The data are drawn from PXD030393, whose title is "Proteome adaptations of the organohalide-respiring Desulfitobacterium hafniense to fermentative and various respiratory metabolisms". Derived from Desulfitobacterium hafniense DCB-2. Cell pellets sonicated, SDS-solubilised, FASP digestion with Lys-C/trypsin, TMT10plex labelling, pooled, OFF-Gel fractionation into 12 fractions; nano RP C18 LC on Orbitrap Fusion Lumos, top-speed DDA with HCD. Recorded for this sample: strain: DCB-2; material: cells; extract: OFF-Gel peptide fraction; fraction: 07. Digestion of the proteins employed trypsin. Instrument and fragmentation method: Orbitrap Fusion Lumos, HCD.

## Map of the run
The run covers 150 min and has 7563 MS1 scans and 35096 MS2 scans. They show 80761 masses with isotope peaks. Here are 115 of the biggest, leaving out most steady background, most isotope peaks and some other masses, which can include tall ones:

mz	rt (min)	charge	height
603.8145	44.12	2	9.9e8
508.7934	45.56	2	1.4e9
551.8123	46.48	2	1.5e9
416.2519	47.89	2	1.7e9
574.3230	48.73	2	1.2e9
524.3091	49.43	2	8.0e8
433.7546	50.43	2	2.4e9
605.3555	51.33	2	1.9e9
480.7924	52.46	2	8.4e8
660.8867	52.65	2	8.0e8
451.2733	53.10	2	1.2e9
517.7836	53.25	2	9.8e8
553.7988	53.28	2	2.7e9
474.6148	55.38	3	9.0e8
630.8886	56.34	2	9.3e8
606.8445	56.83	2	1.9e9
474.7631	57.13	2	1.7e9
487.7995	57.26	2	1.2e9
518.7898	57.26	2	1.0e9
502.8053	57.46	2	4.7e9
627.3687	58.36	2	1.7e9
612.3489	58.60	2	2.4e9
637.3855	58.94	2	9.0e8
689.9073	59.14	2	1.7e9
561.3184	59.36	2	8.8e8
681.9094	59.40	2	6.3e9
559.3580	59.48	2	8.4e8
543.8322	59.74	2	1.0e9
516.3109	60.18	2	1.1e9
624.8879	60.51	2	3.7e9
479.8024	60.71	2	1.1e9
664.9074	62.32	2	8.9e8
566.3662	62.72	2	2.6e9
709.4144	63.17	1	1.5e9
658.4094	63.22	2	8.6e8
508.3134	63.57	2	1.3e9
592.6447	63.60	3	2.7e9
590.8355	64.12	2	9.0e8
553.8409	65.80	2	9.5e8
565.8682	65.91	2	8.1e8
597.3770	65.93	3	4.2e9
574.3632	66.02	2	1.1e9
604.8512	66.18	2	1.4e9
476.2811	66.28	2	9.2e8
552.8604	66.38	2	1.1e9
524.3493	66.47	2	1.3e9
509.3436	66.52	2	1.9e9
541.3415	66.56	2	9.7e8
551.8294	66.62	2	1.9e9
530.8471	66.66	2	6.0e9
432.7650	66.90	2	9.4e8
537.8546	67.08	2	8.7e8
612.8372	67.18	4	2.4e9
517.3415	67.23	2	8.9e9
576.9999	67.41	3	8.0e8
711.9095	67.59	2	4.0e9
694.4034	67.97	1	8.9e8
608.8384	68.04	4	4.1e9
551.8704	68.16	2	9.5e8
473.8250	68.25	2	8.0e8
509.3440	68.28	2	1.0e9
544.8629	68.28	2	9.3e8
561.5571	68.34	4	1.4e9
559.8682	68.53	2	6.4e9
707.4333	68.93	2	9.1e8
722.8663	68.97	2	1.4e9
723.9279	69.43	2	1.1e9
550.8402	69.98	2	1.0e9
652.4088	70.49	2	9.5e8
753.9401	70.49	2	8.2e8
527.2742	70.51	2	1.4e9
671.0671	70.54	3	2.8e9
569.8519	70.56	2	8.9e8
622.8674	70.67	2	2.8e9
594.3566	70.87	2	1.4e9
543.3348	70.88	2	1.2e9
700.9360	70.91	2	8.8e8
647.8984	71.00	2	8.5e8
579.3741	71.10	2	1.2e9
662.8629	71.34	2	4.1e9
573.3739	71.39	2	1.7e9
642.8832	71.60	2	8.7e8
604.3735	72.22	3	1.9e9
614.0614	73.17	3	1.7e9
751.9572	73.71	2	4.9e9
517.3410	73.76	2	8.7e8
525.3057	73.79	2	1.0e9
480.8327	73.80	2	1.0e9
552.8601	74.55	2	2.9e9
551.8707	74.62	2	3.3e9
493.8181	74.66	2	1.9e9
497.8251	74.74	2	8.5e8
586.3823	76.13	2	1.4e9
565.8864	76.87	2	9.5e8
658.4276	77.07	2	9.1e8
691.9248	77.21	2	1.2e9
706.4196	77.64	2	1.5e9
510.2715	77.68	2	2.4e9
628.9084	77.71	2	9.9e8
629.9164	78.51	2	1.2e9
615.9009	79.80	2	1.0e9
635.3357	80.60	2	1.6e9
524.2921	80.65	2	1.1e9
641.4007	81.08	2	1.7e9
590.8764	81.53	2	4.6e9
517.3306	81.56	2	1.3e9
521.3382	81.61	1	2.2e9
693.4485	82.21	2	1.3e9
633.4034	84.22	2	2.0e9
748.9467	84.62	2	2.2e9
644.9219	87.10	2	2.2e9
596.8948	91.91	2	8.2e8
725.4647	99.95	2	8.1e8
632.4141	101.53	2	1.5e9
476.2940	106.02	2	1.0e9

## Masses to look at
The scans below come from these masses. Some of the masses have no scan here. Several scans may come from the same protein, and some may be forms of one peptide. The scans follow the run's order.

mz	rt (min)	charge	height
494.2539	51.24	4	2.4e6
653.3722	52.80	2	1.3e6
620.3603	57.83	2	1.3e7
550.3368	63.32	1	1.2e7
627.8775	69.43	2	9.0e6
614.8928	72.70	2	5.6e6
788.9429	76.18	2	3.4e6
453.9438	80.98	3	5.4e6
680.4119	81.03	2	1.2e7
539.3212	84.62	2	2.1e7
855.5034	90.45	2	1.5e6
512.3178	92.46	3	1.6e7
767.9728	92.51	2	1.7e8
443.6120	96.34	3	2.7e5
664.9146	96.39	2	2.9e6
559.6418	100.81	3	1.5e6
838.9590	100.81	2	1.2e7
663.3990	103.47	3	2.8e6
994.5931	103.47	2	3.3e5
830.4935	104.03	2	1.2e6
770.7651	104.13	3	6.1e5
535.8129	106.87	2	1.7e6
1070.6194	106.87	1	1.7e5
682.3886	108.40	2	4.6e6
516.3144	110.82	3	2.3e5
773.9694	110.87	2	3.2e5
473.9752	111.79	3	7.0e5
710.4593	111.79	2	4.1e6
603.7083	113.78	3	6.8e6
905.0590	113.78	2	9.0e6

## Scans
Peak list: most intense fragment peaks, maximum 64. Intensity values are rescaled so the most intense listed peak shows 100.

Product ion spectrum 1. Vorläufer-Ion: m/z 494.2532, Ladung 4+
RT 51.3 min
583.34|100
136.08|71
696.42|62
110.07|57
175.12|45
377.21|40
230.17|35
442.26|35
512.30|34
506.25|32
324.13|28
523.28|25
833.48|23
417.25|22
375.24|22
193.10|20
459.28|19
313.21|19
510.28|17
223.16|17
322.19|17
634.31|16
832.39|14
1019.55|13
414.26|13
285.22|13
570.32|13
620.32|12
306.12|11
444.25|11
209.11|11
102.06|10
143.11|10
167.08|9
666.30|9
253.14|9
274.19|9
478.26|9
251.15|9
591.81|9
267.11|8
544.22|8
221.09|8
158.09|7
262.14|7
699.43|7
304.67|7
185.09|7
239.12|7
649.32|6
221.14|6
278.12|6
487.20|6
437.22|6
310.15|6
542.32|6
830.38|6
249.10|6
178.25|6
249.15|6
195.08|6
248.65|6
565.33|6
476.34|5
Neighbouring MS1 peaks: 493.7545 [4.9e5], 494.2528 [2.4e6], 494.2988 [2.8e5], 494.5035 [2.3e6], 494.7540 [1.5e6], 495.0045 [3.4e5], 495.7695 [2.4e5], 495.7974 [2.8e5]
Identified fragments:
* 175.12 = y1
* 274.19 = y2
* 375.24 = y3
* 512.30 = y4
* 583.34 = y5
* 696.42 = y6
* 833.48 = y7
* 417.25 = y7^2
* 1019.55 = y9
* 510.28 = y9^2
* 591.81 = y10^2
* 620.32 = y11^2
* 377.21 = b1
* 506.25 = b2
* 634.31 = b3
* 158.09 = y1-NH3
* 565.33 = y5-H2O
* 442.26 = b2-CH4SO
* 570.32 = b3-CH4SO
* 478.26 = a2
* 193.10 = int. GY-CO
* 209.11 = int. AH
* 221.09 = int. GY
* 223.16 = int. HI-CO
* 239.12 = int. HT
* 249.10 = int. EH-H2O
* 251.15 = int. HI
* 267.11 = int. EH
* 278.12 = int. GYG
* 306.12 = int. GEH-H2O
* 310.15 = int. AHT
* 322.19 = int. HIA
* 324.13 = int. GEH
* 437.22 = int. GEHI
* 487.20 = int. YGEH
* 102.06 = imm. E
* 110.07 = imm. H
* 136.08 = imm. Y
* 230.17 = whole tag
Hits:
* [+229.1629]-M[+15.9949]EQTGYGEHIAHTVR: confident, 99%
From: Transcriptional regulator, AbiEi antitoxin, Type IV TA system (Dhaf_4655, B8FXQ1)

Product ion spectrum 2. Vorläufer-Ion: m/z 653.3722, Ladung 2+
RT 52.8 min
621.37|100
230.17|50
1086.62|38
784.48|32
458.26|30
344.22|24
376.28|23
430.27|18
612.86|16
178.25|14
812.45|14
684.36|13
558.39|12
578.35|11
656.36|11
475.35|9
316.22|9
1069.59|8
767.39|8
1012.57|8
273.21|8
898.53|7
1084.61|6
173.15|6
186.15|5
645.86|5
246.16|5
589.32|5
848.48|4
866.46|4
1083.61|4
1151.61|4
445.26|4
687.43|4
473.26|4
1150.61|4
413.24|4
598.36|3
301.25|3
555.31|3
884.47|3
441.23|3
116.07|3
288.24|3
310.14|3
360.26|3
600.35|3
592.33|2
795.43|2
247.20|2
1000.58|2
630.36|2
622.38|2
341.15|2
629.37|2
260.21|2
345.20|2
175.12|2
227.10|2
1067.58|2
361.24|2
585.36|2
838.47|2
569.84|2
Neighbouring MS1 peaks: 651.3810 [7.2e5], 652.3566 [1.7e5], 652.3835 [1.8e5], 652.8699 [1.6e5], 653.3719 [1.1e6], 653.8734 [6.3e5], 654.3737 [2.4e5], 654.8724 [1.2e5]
Identified fragments:
* 376.28 = y1
* 475.35 = y2
* 622.38 = y3
* 848.48 = y5
* 344.22 = b1
* 458.26 = b2
* 555.31 = b3
* 684.36 = b4
* 558.39 = y3-CH4SO
* 687.43 = y4-CH4SO
* 784.48 = y5-CH4SO
* 898.53 = y6-CH4SO
* 441.23 = b2-NH3
* 767.39 = b5-CH4SO
* 866.46 = b6-CH4SO
* 316.22 = a1
* 430.27 = a2
* 656.36 = a4
* 621.37 = precursor-CH4SO^2
* 341.15 = int. NPE
* 230.17 = whole tag
Hits:
* [+229.1629]-NNPEM[+15.9949]VK[+229.1629]: confident, 99%
From: Polysaccharide deacetylase (Dhaf_3669, B8FQZ9)

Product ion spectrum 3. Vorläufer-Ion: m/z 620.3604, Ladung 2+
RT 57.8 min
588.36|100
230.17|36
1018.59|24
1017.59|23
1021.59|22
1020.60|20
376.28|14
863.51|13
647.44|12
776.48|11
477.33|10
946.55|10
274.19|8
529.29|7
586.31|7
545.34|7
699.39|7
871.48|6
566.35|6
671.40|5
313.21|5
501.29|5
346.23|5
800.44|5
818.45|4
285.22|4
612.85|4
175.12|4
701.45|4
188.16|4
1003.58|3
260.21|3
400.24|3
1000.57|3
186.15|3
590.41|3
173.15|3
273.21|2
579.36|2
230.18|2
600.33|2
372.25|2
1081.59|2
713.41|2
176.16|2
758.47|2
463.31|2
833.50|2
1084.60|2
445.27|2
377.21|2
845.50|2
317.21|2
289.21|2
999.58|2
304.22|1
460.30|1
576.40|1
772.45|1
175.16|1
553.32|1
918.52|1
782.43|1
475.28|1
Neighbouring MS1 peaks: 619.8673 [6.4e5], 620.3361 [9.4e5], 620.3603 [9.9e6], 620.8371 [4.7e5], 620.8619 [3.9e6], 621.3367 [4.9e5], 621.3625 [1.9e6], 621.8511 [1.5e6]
Identified fragments:
* 376.28 = y1
* 477.33 = y2
* 590.41 = y3
* 647.44 = y4
* 776.48 = y5
* 863.51 = y6
* 377.21 = b1
* 460.30 = y2-NH3
* 758.47 = y5-H2O
* 845.50 = y6-H2O
* 400.24 = b2-CH4SO
* 529.29 = b3-CH4SO
* 586.31 = b4-CH4SO
* 699.39 = b5-CH4SO
* 800.44 = b6-CH4SO
* 588.36 = precursor-CH4SO^2
* 230.17 = whole tag
Hits:
* [+229.1629]-M[+15.9949]SEGLTK[+229.1629]: probable, 95%
From: Small multidrug resistance protein (Dhaf_2083, B8FRY2)

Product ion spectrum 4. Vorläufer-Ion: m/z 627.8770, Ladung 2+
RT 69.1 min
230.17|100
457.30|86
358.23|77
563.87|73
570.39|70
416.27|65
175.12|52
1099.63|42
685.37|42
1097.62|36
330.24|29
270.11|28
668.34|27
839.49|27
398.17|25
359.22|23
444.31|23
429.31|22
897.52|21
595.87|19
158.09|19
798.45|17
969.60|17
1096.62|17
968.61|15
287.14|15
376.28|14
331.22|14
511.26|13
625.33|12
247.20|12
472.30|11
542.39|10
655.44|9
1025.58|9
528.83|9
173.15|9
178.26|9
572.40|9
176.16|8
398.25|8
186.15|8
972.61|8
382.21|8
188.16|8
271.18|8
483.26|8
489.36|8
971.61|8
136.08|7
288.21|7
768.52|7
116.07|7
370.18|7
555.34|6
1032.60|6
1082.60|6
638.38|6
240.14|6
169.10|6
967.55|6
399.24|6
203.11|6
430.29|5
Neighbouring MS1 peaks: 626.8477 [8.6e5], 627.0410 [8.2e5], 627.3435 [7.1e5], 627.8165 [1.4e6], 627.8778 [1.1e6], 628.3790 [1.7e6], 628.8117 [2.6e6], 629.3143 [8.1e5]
Identified fragments:
* 175.12 = y1
* 288.21 = y2
* 416.27 = y3
* 685.37 = y6
* 798.45 = y7
* 897.52 = y8
* 358.23 = b1
* 457.30 = b2
* 570.39 = b3
* 839.49 = b6
* 967.55 = b7
* 158.09 = y1-NH3
* 271.18 = y2-NH3
* 398.25 = y3-H2O
* 399.24 = y3-NH3
* 668.34 = y6-NH3
* 330.24 = a1
* 429.31 = a2
* 542.39 = a3
* 270.11 = int. PGD
* 398.17 = int. PGDQ
* 511.26 = int. PGDQL
* 230.17 = whole tag
Hits:
* [+229.1629]-QVIPGDQLR: confident, 99%
From: 3-hydroxyacyl-[acyl-carrier-protein] dehydratase FabZ (fabZ, B8FZ01)

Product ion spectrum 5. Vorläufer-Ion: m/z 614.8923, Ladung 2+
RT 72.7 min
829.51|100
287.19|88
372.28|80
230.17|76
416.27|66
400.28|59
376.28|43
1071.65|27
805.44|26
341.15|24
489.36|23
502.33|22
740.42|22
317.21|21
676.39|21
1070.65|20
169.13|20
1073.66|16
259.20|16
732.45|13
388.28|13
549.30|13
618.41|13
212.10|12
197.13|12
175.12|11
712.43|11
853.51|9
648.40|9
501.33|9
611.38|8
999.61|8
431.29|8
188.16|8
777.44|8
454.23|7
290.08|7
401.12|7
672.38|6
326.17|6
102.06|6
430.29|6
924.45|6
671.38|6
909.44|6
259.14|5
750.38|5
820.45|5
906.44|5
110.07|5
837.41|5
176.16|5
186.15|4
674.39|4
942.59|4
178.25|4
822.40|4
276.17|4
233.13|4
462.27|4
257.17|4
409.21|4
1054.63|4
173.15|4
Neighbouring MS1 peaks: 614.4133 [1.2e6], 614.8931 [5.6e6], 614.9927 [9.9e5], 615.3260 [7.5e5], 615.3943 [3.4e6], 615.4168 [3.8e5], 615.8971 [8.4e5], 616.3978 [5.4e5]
Identified fragments:
* 376.28 = y1
* 489.36 = y2
* 618.41 = y3
* 732.45 = y4
* 829.51 = y5
* 942.59 = y6
* 287.19 = b1
* 400.28 = b2
* 611.38 = b4
* 740.42 = b5
* 853.51 = b6
* 259.20 = a1
* 372.28 = a2
* 712.43 = a5
* 212.10 = int. PN
* 341.15 = int. PNE
* 454.23 = int. IPNE
* 102.06 = imm. E
* 230.17 = whole tag
Hits:
* [+229.1629]-GIPNEIK[+229.1629]: confident, 99%
From: histidine kinase (Dhaf_1253, B8G195)

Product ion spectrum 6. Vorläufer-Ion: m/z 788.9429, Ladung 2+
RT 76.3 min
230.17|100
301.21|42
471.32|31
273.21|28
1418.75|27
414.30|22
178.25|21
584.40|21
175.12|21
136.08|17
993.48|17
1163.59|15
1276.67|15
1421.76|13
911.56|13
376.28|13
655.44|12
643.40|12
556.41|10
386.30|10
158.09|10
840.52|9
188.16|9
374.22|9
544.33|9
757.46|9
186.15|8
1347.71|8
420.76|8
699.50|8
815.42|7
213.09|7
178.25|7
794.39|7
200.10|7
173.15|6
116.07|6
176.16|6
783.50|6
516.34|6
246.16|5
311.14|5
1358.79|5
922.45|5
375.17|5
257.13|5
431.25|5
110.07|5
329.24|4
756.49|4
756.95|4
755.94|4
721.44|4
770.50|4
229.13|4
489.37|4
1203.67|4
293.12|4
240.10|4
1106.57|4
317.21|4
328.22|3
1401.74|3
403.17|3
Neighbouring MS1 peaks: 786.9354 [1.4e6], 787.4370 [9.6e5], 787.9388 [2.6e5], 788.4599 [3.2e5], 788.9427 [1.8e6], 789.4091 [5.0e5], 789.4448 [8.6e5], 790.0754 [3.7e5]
Identified fragments:
* 175.12 = y1
* 246.16 = y2
* 374.22 = y3
* 794.39 = y7
* 922.45 = y8
* 993.48 = y9
* 1106.57 = y10
* 1163.59 = y11
* 1276.67 = y12
* 301.21 = b1
* 414.30 = b2
* 471.32 = b3
* 584.40 = b4
* 655.44 = b5
* 783.50 = b6
* 840.52 = b7
* 911.56 = b8
* 1203.67 = b10
* 158.09 = y1-NH3
* 229.13 = y2-NH3
* 273.21 = a1
* 386.30 = a2
* 556.41 = a4
* 200.10 = int. AQ
* 257.13 = int. AQG
* 293.12 = int. YE
* 136.08 = imm. Y
* 230.17 = whole tag
Hits:
* [+229.1629]-ALGIAQGAYEQAR: confident, 99%
From: Acyl-CoA dehydrogenase domain protein (Dhaf_2863, B8FXG7)

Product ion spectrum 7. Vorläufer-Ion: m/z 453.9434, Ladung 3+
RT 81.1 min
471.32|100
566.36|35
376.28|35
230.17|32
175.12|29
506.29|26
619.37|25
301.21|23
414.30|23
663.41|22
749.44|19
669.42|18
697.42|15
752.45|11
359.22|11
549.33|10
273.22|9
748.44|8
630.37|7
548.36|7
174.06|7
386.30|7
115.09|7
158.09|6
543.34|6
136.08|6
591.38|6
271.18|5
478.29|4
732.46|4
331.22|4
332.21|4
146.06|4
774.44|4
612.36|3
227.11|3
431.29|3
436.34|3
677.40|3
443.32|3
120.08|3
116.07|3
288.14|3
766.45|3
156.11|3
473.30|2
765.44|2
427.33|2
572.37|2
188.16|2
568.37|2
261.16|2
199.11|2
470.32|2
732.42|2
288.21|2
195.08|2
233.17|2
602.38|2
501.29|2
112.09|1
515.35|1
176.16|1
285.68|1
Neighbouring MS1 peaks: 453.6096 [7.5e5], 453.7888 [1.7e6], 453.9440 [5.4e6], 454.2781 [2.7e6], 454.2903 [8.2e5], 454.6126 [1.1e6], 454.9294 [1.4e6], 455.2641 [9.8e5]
Identified fragments:
* 376.28 = y1
* 566.36 = y2
* 663.41 = y3
* 332.21 = y3^2
* 301.21 = b1
* 414.30 = b2
* 471.32 = b3
* 568.37 = b4
* 697.42 = b5
* 549.33 = y2-NH3
* 774.44 = y4-H2O
* 273.22 = a1
* 386.30 = a2
* 443.32 = a3
* 669.42 = a5
* 199.11 = int. PE-CO
* 227.11 = int. PE
* 288.14 = int. PW[+3.9949]
* 230.17 = whole tag
Hits:
* [+229.1629]-ALGPEPW[+3.9949]K[+229.1629]: probable, 90%
From: Glycine--tRNA ligase alpha subunit (glyQ, B8FUJ1)

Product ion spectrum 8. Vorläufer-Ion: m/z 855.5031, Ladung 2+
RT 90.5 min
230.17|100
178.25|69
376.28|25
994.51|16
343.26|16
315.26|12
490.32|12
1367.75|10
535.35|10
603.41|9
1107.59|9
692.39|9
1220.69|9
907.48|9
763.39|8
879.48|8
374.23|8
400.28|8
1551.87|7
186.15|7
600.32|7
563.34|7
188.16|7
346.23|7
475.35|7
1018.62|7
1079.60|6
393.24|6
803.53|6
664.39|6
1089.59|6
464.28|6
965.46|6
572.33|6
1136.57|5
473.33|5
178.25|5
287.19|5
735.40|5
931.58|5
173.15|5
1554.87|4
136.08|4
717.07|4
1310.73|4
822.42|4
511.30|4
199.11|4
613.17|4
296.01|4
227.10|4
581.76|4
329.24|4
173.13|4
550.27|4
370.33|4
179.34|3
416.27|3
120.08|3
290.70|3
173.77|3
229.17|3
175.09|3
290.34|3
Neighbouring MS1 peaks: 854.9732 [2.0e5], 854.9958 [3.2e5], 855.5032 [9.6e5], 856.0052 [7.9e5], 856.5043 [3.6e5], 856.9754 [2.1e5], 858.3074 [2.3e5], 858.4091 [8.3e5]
Identified fragments:
* 376.28 = y1
* 490.32 = y2
* 603.41 = y3
* 803.53 = y5
* 931.58 = y7
* 1018.62 = y8
* 1310.73 = y10
* 1367.75 = y11
* 343.26 = b1
* 400.28 = b2
* 563.34 = b3
* 692.39 = b4
* 907.48 = b7
* 994.51 = b8
* 1107.59 = b9
* 1220.69 = b10
* 1089.59 = b9-H2O
* 315.26 = a1
* 535.35 = a3
* 664.39 = a4
* 879.48 = a7
* 1079.60 = a9
* 136.08 = imm. Y
* 230.17 = whole tag
Hits:
* [+229.1629]-IGYESGASLLNK[+229.1629]: confident, 99%
From: Transcriptional regulator, AbiEi antitoxin, Type IV TA system (Dhaf_4655, B8FXQ1)

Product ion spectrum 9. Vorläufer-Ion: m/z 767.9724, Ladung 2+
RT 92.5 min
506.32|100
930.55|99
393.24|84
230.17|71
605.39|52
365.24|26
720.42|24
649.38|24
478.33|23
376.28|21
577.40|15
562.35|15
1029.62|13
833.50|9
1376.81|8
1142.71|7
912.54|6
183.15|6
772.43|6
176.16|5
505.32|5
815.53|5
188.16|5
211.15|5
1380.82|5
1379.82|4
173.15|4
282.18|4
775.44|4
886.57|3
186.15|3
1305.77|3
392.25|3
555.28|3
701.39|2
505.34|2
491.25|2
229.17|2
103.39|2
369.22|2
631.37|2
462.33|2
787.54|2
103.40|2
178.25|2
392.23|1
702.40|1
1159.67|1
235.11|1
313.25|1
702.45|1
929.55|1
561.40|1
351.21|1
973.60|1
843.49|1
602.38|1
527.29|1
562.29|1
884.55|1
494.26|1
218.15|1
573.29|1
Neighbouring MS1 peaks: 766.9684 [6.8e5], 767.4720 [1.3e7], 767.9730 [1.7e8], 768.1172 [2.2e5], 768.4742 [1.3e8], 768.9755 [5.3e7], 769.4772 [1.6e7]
Identified fragments:
* 376.28 = y1
* 505.32 = y2
* 562.35 = y3
* 649.38 = y4
* 720.42 = y5
* 833.50 = y6
* 930.55 = y7
* 1029.62 = y8
* 1142.71 = y9
* 393.24 = b1
* 506.32 = b2
* 605.39 = b3
* 702.45 = b4
* 815.53 = b5
* 886.57 = b6
* 973.60 = b7
* 1159.67 = b9
* 631.37 = y4-H2O
* 702.40 = y5-H2O
* 912.54 = y7-H2O
* 365.24 = a1
* 478.33 = a2
* 577.40 = a3
* 787.54 = a5
* 183.15 = int. PL-CO
* 211.15 = int. PL
* 282.18 = int. PLA
* 369.22 = int. PLAS
* 555.28 = int. PLASGE
* 230.17 = whole tag
Hits:
* [+229.1629]-YLVPLASGEK[+229.1629]: confident, 99%
From: Acyl-CoA dehydrogenase domain protein (Dhaf_2863, B8FXG7)

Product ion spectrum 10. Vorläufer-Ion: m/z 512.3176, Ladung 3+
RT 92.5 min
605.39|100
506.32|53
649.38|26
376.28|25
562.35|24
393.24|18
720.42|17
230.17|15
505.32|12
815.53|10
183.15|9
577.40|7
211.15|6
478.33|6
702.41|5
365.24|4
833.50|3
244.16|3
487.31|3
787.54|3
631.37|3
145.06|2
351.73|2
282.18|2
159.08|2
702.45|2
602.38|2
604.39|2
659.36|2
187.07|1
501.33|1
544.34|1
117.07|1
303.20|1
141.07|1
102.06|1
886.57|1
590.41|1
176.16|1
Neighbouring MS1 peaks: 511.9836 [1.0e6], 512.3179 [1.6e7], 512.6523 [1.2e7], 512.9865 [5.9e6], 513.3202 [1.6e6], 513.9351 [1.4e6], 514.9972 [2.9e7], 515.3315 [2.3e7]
Same neutral mass as scan 9, in a different charge state and at about the same time. Shared peaks include scan 9's b5, b6, y1, y2, y3, y4, y5 and y6.
Identified fragments:
* 376.28 = y1
* 505.32 = y2
* 562.35 = y3
* 649.38 = y4
* 720.42 = y5
* 833.50 = y6
* 393.24 = b1
* 506.32 = b2
* 605.39 = b3
* 702.45 = b4
* 815.53 = b5
* 886.57 = b6
* 487.31 = y2-H2O
* 244.16 = y2-H2O^2
* 544.34 = y3-H2O
* 631.37 = y4-H2O
* 702.41 = y5-H2O
* 365.24 = a1
* 478.33 = a2
* 577.40 = a3
* 787.54 = a5
* 117.07 = int. SG-CO
* 141.07 = int. AS-H2O
* 145.06 = int. SG
* 159.08 = int. AS
* 183.15 = int. PL-CO
* 187.07 = int. GE
* 211.15 = int. PL
* 282.18 = int. PLA
* 102.06 = imm. E
* 230.17 = whole tag
Hits:
* [+229.1629]-YLVPLASGEK[+229.1629]: confident, 99%
From: Acyl-CoA dehydrogenase domain protein (Dhaf_2863, B8FXG7)

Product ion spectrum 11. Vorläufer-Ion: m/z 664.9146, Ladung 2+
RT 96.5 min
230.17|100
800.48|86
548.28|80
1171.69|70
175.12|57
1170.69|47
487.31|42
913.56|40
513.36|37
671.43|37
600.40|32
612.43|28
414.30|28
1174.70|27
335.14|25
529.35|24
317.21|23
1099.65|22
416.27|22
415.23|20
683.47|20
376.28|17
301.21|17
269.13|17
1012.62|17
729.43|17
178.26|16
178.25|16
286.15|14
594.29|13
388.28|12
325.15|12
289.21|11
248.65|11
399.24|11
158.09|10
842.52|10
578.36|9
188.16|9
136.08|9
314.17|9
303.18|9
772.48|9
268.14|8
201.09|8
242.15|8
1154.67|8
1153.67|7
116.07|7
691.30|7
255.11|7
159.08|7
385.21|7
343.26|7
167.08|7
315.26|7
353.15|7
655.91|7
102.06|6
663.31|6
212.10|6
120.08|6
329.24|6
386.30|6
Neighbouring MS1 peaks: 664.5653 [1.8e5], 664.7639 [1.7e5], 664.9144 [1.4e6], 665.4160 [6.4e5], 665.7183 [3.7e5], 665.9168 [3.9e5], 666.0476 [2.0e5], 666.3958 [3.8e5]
Identified fragments:
* 175.12 = y1
* 303.18 = y2
* 529.35 = y4
* 729.43 = y6
* 842.52 = y7
* 1012.62 = y9
* 317.21 = b1
* 416.27 = b2
* 487.31 = b3
* 600.40 = b4
* 671.43 = b5
* 800.48 = b6
* 913.56 = b7
* 158.09 = y1-NH3
* 286.15 = y2-NH3
* 399.24 = y3-NH3
* 289.21 = a1
* 388.28 = a2
* 772.48 = a6
* 655.91 = precursor-H2O^2
* 314.17 = int. IAE
* 385.21 = int. AIAE
* 102.06 = imm. E
* 230.17 = whole tag
Hits:
* [+229.1629]-SVAIAEILQR: confident, 99%
From: Anaerobic ribonucleoside-triphosphate reductase-activating protein (Dhaf_0350, B8G1P4)

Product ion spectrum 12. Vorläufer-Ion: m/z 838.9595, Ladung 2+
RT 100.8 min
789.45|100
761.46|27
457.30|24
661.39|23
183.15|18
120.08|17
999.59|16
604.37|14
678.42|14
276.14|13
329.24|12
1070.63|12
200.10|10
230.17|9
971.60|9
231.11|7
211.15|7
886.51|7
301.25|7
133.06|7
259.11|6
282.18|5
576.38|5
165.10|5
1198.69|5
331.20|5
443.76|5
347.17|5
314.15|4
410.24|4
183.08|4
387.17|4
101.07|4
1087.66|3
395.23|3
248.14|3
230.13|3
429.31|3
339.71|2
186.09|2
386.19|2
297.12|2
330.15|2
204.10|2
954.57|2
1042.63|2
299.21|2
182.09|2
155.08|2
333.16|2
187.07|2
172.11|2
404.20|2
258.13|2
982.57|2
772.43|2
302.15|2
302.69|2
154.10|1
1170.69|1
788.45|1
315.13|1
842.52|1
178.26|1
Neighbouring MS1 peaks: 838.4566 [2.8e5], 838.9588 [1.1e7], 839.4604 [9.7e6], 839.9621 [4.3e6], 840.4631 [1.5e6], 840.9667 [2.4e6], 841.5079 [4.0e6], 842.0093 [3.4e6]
Identified fragments:
* 133.06 = y1
* 204.10 = y2
* 329.24 = b1
* 457.30 = b2
* 604.37 = b3
* 661.39 = b4
* 789.45 = b5
* 886.51 = b6
* 999.59 = b7
* 1070.63 = b8
* 1198.69 = b9
* 186.09 = y2-H2O
* 187.07 = y2-NH3
* 314.15 = y3-H2O
* 315.13 = y3-NH3
* 772.43 = b5-NH3
* 982.57 = b7-NH3
* 301.25 = a1
* 429.31 = a2
* 576.38 = a3
* 761.46 = a5
* 971.60 = a7
* 1042.63 = a8
* 1170.69 = a9
* 172.11 = int. AQ-CO
* 183.15 = int. PI-CO
* 200.10 = int. AQ
* 211.15 = int. PI
* 248.14 = int. QF-CO
* 276.14 = int. QF
* 282.18 = int. PIA
* 333.16 = int. QFG
* 347.17 = int. AQF
* 404.20 = int. QFQ
* 410.24 = int. QPIA
* 101.07 = imm. Q
* 120.08 = imm. F
* 230.17 = whole tag
Hits:
* [+229.1629]-VQFGQPIAQFQAN: confident, 99%
From: Acyl-CoA dehydrogenase domain protein (Dhaf_2863, B8FXG7)

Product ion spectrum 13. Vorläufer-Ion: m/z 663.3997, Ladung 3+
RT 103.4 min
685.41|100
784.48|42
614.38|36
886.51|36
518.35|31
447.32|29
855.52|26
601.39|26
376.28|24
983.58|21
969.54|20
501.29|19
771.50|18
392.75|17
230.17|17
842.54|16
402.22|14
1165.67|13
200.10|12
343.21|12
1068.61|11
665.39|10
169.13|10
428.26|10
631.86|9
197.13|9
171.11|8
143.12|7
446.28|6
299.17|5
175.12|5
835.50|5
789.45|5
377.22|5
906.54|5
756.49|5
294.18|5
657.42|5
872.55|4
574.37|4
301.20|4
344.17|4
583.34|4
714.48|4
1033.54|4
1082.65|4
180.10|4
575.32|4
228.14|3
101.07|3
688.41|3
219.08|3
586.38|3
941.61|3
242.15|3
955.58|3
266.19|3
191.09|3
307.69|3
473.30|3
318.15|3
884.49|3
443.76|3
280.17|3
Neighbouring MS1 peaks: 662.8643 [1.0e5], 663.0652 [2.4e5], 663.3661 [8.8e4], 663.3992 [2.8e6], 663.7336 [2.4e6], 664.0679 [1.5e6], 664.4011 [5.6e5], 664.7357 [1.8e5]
Identified fragments:
* 376.28 = y1
* 447.32 = y2
* 518.35 = y3
* 665.39 = y4
* 835.50 = y6
* 906.54 = y7
* 402.22 = b2
* 501.29 = b3
* 614.38 = b4
* 685.41 = b5
* 784.48 = b6
* 855.52 = b7
* 983.58 = b8
* 1082.65 = b9
* 601.39 = y4-CH4SO
* 714.48 = y5-CH4SO
* 771.50 = y6-CH4SO
* 842.54 = y7-CH4SO
* 941.61 = y8-CH4SO
* 473.30 = a3
* 586.38 = a4
* 657.42 = a5
* 756.49 = a6
* 955.58 = a8
* 143.12 = int. AV-CO
* 171.11 = int. AV
* 191.09 = int. M[+15.9949]A-CO
* 200.10 = int. AQ
* 219.08 = int. M[+15.9949]A
* 228.14 = int. QV
* 242.15 = int. AVA
* 299.17 = int. VAQ
* 318.15 = int. GIM[+15.9949]
* 101.07 = imm. Q
* 230.17 = whole tag
Hits:
* [+229.1629]-GDVLAVAQVAGIM[+15.9949]AAK[+229.1629]: confident, 99%
From: Cyclic pyranopterin monophosphate synthase (moaC, B8FNT2)

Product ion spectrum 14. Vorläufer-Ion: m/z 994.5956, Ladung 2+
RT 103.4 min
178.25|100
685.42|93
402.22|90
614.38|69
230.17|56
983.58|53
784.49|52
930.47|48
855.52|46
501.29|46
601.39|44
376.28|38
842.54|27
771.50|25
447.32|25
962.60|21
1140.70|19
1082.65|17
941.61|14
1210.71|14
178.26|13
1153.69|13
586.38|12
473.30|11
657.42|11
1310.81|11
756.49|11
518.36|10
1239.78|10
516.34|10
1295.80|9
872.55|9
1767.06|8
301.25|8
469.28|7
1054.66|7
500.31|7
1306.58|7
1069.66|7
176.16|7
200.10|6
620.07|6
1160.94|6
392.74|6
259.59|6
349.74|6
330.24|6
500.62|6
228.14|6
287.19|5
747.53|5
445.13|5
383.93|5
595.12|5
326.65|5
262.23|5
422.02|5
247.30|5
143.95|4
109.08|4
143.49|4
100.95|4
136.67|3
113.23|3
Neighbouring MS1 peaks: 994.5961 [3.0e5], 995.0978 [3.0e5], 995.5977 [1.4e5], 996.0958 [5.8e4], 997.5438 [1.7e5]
The same neutral mass as scan 13, at another charge and at about the same time. Shared peaks include scan 13's b5, b6, b7, b8, b9, y1, y2 and y3.
Identified fragments:
* 376.28 = y1
* 447.32 = y2
* 518.36 = y3
* 287.19 = b1
* 402.22 = b2
* 501.29 = b3
* 614.38 = b4
* 685.42 = b5
* 784.49 = b6
* 855.52 = b7
* 983.58 = b8
* 1082.65 = b9
* 1153.69 = b10
* 1210.71 = b11
* 601.39 = y4-CH4SO
* 771.50 = y6-CH4SO
* 842.54 = y7-CH4SO
* 941.61 = y8-CH4SO
* 1069.66 = y9-CH4SO
* 1140.70 = y10-CH4SO
* 1239.78 = y11-CH4SO
* 1310.81 = y12-CH4SO
* 473.30 = a3
* 586.38 = a4
* 657.42 = a5
* 756.49 = a6
* 1054.66 = a9
* 962.60 = precursor-CH4SO^2
* 200.10 = int. AQ
* 228.14 = int. QV
* 230.17 = whole tag
Hits:
* [+229.1629]-GDVLAVAQVAGIM[+15.9949]AAK[+229.1629]: confident, 99%
From: Cyclic pyranopterin monophosphate synthase (moaC, B8FNT2)

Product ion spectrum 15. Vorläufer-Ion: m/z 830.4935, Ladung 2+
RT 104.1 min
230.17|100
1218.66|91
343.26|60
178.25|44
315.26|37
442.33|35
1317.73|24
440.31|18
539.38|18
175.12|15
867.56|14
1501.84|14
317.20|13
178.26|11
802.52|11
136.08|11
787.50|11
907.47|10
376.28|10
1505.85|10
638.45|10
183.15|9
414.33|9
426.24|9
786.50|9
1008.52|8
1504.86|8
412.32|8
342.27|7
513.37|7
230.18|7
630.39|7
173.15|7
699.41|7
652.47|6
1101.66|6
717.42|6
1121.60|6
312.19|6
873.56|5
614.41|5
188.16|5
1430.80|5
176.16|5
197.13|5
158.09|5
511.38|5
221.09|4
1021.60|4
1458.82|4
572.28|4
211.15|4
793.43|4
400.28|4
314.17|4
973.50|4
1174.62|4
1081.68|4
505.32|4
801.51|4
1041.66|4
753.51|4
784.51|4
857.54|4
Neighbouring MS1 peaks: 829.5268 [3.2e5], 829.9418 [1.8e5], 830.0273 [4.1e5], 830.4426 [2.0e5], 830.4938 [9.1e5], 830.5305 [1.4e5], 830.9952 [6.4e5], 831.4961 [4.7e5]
Identified fragments:
* 175.12 = y1
* 317.20 = y3
* 793.43 = y7
* 907.47 = y8
* 1008.52 = y9
* 1121.60 = y10
* 1218.66 = y11
* 1317.73 = y12
* 343.26 = b1
* 442.33 = b2
* 539.38 = b3
* 652.47 = b4
* 753.51 = b5
* 867.56 = b6
* 1101.66 = b8
* 158.09 = y1-NH3
* 315.26 = a1
* 414.33 = a2
* 511.38 = a3
* 183.15 = int. PL-CO
* 197.13 = int. VP
* 211.15 = int. PL
* 312.19 = int. PLT
* 314.17 = int. ALE
* 426.24 = int. PLTN
* 136.08 = imm. Y
* 230.17 = whole tag
Hits:
* [+229.1629]-IVPLTNYALEAAR: confident, 99%
From: Tyrosine recombinase XerC (xerC, B8FRH1)

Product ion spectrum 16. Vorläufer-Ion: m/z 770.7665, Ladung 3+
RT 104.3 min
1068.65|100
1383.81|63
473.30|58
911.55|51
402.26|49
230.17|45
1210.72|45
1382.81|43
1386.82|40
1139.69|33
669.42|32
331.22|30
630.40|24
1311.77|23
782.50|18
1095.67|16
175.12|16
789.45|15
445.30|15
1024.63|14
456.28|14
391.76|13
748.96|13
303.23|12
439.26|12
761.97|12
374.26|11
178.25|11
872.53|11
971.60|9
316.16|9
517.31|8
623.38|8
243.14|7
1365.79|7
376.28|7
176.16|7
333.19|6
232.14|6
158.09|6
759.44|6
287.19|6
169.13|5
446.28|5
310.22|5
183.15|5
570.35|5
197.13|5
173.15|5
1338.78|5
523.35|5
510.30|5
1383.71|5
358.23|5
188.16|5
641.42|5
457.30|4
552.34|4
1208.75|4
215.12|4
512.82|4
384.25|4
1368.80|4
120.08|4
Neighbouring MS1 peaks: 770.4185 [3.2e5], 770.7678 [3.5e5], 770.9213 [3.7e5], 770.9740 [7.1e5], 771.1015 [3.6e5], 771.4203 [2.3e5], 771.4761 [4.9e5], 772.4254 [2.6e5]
Identified fragments: no ion series assigned
Hits: no confident match

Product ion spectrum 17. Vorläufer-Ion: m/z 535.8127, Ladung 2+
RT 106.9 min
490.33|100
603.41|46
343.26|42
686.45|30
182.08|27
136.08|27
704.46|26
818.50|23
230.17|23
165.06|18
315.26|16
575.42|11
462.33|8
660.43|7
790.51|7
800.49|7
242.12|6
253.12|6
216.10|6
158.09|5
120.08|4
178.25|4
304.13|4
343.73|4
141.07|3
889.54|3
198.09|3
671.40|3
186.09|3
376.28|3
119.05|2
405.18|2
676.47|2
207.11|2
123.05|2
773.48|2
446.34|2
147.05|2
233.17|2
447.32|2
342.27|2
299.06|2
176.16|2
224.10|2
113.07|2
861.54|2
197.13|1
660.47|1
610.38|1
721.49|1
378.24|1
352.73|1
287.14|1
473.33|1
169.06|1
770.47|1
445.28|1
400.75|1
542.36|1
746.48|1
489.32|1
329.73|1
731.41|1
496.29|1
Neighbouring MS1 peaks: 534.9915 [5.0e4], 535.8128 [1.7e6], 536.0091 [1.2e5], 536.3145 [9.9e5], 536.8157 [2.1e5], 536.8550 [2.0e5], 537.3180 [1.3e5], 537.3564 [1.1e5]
Identified fragments:
* 182.08 = y1
* 253.12 = y2
* 343.26 = b1
* 490.33 = b2
* 603.41 = b3
* 704.46 = b4
* 818.50 = b5
* 889.54 = b6
* 686.45 = b4-H2O
* 800.49 = b5-H2O
* 315.26 = a1
* 462.33 = a2
* 575.42 = a3
* 676.47 = a4
* 790.51 = a5
* 861.54 = a6
* 158.09 = int. NA-CO
* 186.09 = int. NA
* 198.09 = int. TN-H2O
* 216.10 = int. TN
* 287.14 = int. TNA
* 120.08 = imm. F
* 136.08 = imm. Y
* 230.17 = whole tag
Hits:
* [+229.1629]-IFITNAY: confident, 99%
From: Acyl-CoA dehydrogenase domain protein (Dhaf_2863, B8FXG7)

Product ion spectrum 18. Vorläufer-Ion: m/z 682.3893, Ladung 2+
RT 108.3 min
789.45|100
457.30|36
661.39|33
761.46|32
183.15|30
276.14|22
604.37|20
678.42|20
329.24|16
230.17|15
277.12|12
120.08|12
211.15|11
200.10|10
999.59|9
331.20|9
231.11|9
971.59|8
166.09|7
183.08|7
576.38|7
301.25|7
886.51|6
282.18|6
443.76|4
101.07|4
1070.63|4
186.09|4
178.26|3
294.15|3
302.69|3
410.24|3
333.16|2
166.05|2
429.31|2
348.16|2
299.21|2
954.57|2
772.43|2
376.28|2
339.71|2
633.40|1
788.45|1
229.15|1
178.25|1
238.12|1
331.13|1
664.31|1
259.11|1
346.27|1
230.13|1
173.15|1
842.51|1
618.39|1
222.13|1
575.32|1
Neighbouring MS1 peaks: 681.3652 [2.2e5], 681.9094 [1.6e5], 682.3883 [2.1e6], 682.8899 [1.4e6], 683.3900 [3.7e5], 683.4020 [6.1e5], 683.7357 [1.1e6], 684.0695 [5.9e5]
Compared with scan 12, this peptide measures about 313.14 Da lighter. Recurring here: that scan's b1, b2, b3, b4, b5, b6, b7 and b8.
Identified fragments:
* 166.09 = y1
* 294.15 = y2
* 575.32 = y5
* 329.24 = b1
* 457.30 = b2
* 604.37 = b3
* 661.39 = b4
* 789.45 = b5
* 886.51 = b6
* 999.59 = b7
* 1070.63 = b8
* 276.14 = y2-H2O
* 277.12 = y2-NH3
* 348.16 = y3-NH3
* 772.43 = b5-NH3
* 301.25 = a1
* 429.31 = a2
* 576.38 = a3
* 633.40 = a4
* 761.46 = a5
* 971.59 = a7
* 183.15 = int. PI-CO
* 186.09 = int. GQ
* 200.10 = int. AQ
* 211.15 = int. PI
* 282.18 = int. PIA
* 333.16 = int. QFG
* 410.24 = int. QPIA
* 101.07 = imm. Q
* 120.08 = imm. F
* 230.17 = whole tag
Hits:
* [+229.1629]-VQFGQPIAQF: confident, 99%
From: Acyl-CoA dehydrogenase domain protein (Dhaf_2863, B8FXG7)

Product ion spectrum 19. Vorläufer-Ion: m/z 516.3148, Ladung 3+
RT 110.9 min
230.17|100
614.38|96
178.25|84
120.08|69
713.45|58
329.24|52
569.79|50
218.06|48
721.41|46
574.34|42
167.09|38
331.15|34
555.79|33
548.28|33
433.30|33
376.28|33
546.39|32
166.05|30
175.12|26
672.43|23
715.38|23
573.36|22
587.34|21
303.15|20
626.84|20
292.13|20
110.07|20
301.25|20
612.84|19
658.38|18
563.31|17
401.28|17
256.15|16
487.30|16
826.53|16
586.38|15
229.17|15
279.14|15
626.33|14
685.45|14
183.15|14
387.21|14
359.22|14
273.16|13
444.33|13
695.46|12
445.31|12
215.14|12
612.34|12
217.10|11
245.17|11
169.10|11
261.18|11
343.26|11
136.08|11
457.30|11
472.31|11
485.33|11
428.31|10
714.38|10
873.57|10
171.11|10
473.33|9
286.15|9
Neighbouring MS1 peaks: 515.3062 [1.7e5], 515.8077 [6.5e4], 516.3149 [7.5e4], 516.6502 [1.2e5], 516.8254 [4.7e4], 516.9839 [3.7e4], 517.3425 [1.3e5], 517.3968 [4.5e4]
Identified fragments:
* 175.12 = y1
* 487.30 = y4
* 574.34 = y5
* 721.41 = y6
* 329.24 = b1
* 428.31 = b2
* 485.33 = b3
* 614.38 = b4
* 713.45 = b5
* 826.53 = b6
* 286.15 = y2-NH3
* 301.25 = a1
* 586.38 = a4
* 685.45 = a5
* 120.08 = imm. F
* 230.17 = whole tag
Hits:
* [+229.1629]-VVGEVIFSAIQR: confident, 99%
From: histidine kinase (Dhaf_1253, B8G195)

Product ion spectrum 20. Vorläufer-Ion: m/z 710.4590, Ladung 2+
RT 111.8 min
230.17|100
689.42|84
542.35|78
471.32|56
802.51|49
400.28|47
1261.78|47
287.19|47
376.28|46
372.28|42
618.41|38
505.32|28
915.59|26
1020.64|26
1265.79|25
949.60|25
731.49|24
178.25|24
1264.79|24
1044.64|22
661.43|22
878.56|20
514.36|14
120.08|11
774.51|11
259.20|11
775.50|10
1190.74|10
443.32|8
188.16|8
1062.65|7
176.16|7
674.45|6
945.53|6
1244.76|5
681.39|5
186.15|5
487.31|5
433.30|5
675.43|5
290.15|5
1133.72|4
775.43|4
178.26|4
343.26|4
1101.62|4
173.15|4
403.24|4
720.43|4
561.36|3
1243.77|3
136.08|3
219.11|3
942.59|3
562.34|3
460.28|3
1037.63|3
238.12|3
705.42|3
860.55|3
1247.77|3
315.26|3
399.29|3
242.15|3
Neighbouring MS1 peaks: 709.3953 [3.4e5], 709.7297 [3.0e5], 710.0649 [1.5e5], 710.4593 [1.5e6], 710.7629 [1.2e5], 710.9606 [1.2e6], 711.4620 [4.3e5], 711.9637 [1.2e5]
Identified fragments:
* 376.28 = y1
* 505.32 = y2
* 618.41 = y3
* 731.49 = y4
* 878.56 = y5
* 949.60 = y6
* 1020.64 = y7
* 1133.72 = y8
* 287.19 = b1
* 400.28 = b2
* 471.32 = b3
* 542.35 = b4
* 689.42 = b5
* 802.51 = b6
* 915.59 = b7
* 1044.64 = b8
* 487.31 = y2-H2O
* 860.55 = y5-H2O
* 259.20 = a1
* 372.28 = a2
* 443.32 = a3
* 514.36 = a4
* 661.43 = a5
* 774.51 = a6
* 219.11 = int. AF
* 290.15 = int. AAF
* 403.24 = int. IAAF
* 120.08 = imm. F
* 230.17 = whole tag
Hits:
* [+229.1629]-GIAAFILEK[+229.1629]: confident, 99%
From: Acyl-CoA dehydrogenase domain protein (Dhaf_2863, B8FXG7)

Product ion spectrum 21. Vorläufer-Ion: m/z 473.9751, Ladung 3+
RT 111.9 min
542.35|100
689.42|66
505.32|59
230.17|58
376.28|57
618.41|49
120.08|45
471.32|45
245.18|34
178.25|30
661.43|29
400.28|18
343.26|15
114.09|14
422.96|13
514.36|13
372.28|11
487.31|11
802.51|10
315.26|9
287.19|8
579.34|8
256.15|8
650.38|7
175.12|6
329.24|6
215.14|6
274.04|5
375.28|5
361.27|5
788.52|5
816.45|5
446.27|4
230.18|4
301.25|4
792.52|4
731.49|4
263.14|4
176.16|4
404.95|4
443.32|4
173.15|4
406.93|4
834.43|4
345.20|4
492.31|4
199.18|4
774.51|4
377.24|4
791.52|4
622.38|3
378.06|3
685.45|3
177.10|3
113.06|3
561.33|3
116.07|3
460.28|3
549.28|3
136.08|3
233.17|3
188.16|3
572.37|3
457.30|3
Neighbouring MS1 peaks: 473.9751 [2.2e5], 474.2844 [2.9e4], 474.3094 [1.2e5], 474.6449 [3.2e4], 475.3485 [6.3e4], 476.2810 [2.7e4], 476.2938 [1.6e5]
The same neutral mass as scan 20, in a different charge state and at about the same time. Shared peaks include that scan's b3, b4, b5, b6, y1, y2, y3 and y4.
Identified fragments:
* 376.28 = y1
* 505.32 = y2
* 618.41 = y3
* 731.49 = y4
* 287.19 = b1
* 400.28 = b2
* 471.32 = b3
* 542.35 = b4
* 689.42 = b5
* 802.51 = b6
* 487.31 = y2-H2O
* 372.28 = a2
* 443.32 = a3
* 514.36 = a4
* 661.43 = a5
* 774.51 = a6
* 120.08 = imm. F
* 230.17 = whole tag
Hits:
* [+229.1629]-GIAAFILEK[+229.1629]: confident, 99%
From: Acyl-CoA dehydrogenase domain protein (Dhaf_2863, B8FXG7)

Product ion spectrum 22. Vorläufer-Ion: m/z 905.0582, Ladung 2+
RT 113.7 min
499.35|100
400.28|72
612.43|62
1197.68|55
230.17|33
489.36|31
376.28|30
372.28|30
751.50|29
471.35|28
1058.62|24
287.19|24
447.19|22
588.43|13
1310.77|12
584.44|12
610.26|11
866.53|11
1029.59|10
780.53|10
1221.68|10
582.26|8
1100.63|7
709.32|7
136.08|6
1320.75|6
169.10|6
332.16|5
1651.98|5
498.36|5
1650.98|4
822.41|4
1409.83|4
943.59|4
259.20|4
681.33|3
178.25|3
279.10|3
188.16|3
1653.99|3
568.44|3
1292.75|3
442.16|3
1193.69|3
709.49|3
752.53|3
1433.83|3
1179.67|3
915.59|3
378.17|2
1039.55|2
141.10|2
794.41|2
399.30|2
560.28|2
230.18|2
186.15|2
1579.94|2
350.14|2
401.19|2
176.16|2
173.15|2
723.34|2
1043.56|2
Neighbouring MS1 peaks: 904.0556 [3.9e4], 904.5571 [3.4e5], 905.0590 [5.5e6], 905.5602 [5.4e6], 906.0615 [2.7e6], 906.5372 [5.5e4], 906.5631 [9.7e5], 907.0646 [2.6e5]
Identified fragments:
* 376.28 = y1
* 489.36 = y2
* 588.43 = y3
* 751.50 = y4
* 866.53 = y5
* 1029.59 = y6
* 1100.63 = y7
* 1197.68 = y8
* 1310.77 = y9
* 1409.83 = y10
* 287.19 = b1
* 400.28 = b2
* 499.35 = b3
* 612.43 = b4
* 709.49 = b5
* 780.53 = b6
* 943.59 = b7
* 1058.62 = b8
* 1221.68 = b9
* 1320.75 = b10
* 1433.83 = b11
* 1179.67 = y8-H2O
* 1292.75 = y9-H2O
* 259.20 = a1
* 372.28 = a2
* 471.35 = a3
* 584.44 = a4
* 752.53 = a6
* 915.59 = a7
* 1193.69 = a9
* 141.10 = int. PA-CO
* 169.10 = int. PA
* 279.10 = int. YD
* 332.16 = int. PAY
* 350.14 = int. AYD
* 378.17 = int. DYV
* 442.16 = int. YDY
* 447.19 = int. PAYD
* 610.26 = int. PAYDY
* 709.32 = int. PAYDYV
* 136.08 = imm. Y
* 230.17 = whole tag
Hits:
* [+229.1629]-GLVLPAYDYVLK[+229.1629]: confident, 99%
From: Glycine--tRNA ligase alpha subunit (glyQ, B8FUJ1)

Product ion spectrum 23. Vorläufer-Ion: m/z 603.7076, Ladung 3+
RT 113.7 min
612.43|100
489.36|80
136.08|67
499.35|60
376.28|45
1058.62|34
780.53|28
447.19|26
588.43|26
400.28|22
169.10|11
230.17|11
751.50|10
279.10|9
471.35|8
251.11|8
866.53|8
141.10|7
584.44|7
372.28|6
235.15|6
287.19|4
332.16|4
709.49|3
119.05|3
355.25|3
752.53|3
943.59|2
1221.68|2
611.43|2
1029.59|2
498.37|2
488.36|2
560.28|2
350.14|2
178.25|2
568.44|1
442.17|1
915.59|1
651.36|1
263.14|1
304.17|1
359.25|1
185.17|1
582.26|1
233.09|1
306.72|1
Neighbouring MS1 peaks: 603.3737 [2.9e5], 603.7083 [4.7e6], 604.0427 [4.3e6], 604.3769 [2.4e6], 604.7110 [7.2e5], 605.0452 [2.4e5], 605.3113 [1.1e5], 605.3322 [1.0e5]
Same neutral mass as scan 22, in a different charge state and at about the same time. Recurring here: scan 22's b8, b9, y1, y2, y3, y4, y5 and y6.
Identified fragments:
* 376.28 = y1
* 489.36 = y2
* 588.43 = y3
* 751.50 = y4
* 866.53 = y5
* 1029.59 = y6
* 287.19 = b1
* 400.28 = b2
* 499.35 = b3
* 612.43 = b4
* 709.49 = b5
* 780.53 = b6
* 943.59 = b7
* 1058.62 = b8
* 1221.68 = b9
* 359.25 = y1-NH3
* 372.28 = a2
* 471.35 = a3
* 584.44 = a4
* 752.53 = a6
* 915.59 = a7
* 141.10 = int. PA-CO
* 169.10 = int. PA
* 235.15 = int. YV-CO
* 251.11 = int. YD-CO
* 263.14 = int. YV
* 279.10 = int. YD
* 332.16 = int. PAY
* 350.14 = int. AYD
* 442.17 = int. YDY
* 447.19 = int. PAYD
* 136.08 = imm. Y
* 230.17 = whole tag
Hits:
* [+229.1629]-GLVLPAYDYVLK[+229.1629]: confident, 99%
From: Glycine--tRNA ligase alpha subunit (glyQ, B8FUJ1)

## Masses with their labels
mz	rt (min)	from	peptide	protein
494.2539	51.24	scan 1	[+229.1629]-M[+15.9949]EQTGYGEHIAHTVR	Transcriptional regulator, AbiEi antitoxin, Type IV TA system (B8FXQ1)
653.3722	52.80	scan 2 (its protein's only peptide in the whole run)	[+229.1629]-NNPEM[+15.9949]VK[+229.1629]	Polysaccharide deacetylase (B8FQZ9) (rests on one peptide)
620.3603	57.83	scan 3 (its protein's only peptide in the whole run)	[+229.1629]-M[+15.9949]SEGLTK[+229.1629]	Small multidrug resistance protein (B8FRY2) (rests on one peptide)
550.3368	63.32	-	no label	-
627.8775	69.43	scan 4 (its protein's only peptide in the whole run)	[+229.1629]-QVIPGDQLR	fabZ (rests on one peptide)
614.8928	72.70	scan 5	[+229.1629]-GIPNEIK[+229.1629]	histidine kinase (B8G195)
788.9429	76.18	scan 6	[+229.1629]-ALGIAQGAYEQAR	Acyl-CoA dehydrogenase domain protein (B8FXG7)
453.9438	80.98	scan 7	[+229.1629]-ALGPEPW[+3.9949]K[+229.1629]	glyQ
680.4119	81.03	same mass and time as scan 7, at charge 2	[+229.1629]-ALGPEPW[+3.9949]K[+229.1629]	glyQ
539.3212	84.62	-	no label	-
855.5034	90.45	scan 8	[+229.1629]-IGYESGASLLNK[+229.1629]	Transcriptional regulator, AbiEi antitoxin, Type IV TA system (B8FXQ1)
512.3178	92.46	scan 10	[+229.1629]-YLVPLASGEK[+229.1629]	Acyl-CoA dehydrogenase domain protein (B8FXG7)
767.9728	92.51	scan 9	[+229.1629]-YLVPLASGEK[+229.1629]	Acyl-CoA dehydrogenase domain protein (B8FXG7)
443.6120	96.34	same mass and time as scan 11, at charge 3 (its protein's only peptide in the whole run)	[+229.1629]-SVAIAEILQR	Anaerobic ribonucleoside-triphosphate reductase-activating protein (B8G1P4) (rests on one peptide)
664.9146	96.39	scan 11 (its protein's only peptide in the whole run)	[+229.1629]-SVAIAEILQR	Anaerobic ribonucleoside-triphosphate reductase-activating protein (B8G1P4) (rests on one peptide)
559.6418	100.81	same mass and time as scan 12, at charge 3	[+229.1629]-VQFGQPIAQFQAN	Acyl-CoA dehydrogenase domain protein (B8FXG7)
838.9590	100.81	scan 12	[+229.1629]-VQFGQPIAQFQAN	Acyl-CoA dehydrogenase domain protein (B8FXG7)
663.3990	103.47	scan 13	[+229.1629]-GDVLAVAQVAGIM[+15.9949]AAK[+229.1629]	moaC
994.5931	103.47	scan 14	[+229.1629]-GDVLAVAQVAGIM[+15.9949]AAK[+229.1629]	moaC
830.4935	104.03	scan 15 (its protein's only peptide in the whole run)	[+229.1629]-IVPLTNYALEAAR	xerC (rests on one peptide)
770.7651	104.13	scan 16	no label	-
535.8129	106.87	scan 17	[+229.1629]-IFITNAY	Acyl-CoA dehydrogenase domain protein (B8FXG7)
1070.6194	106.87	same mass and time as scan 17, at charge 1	[+229.1629]-IFITNAY	Acyl-CoA dehydrogenase domain protein (B8FXG7)
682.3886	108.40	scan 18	[+229.1629]-VQFGQPIAQF	Acyl-CoA dehydrogenase domain protein (B8FXG7)
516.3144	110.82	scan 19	[+229.1629]-VVGEVIFSAIQR	histidine kinase (B8G195)
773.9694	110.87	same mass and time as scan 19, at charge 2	[+229.1629]-VVGEVIFSAIQR	histidine kinase (B8G195)
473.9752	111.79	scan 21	[+229.1629]-GIAAFILEK[+229.1629]	Acyl-CoA dehydrogenase domain protein (B8FXG7)
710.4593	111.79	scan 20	[+229.1629]-GIAAFILEK[+229.1629]	Acyl-CoA dehydrogenase domain protein (B8FXG7)
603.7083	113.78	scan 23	[+229.1629]-GLVLPAYDYVLK[+229.1629]	glyQ
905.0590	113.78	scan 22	[+229.1629]-GLVLPAYDYVLK[+229.1629]	glyQ

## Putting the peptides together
- Scans 1 and 8: 2 peptides of Transcriptional regulator, AbiEi antitoxin, Type IV TA system (Dhaf_4655, B8FXQ1). These scans cover residues 1-15 and 99-110 of its 222 residues.
- Scans 5 and 19: 2 peptides of histidine kinase (Dhaf_1253, B8G195). These scans cover residues 272-283 and 576-582 of its 638 residues.
- Scans 6, 9, 10, 12, 17, 18, 20 and 21: 6 peptides of Acyl-CoA dehydrogenase domain protein (Dhaf_2863, B8FXG7). These scans cover residues 110-119, 155-161, 180-188, 250-262 and 269-281 of its 380 residues.
- Scans 7, 22 and 23: 2 peptides of Glycine--tRNA ligase alpha subunit (glyQ, B8FUJ1). These scans cover residues 42-49 and 227-238 of its 296 residues.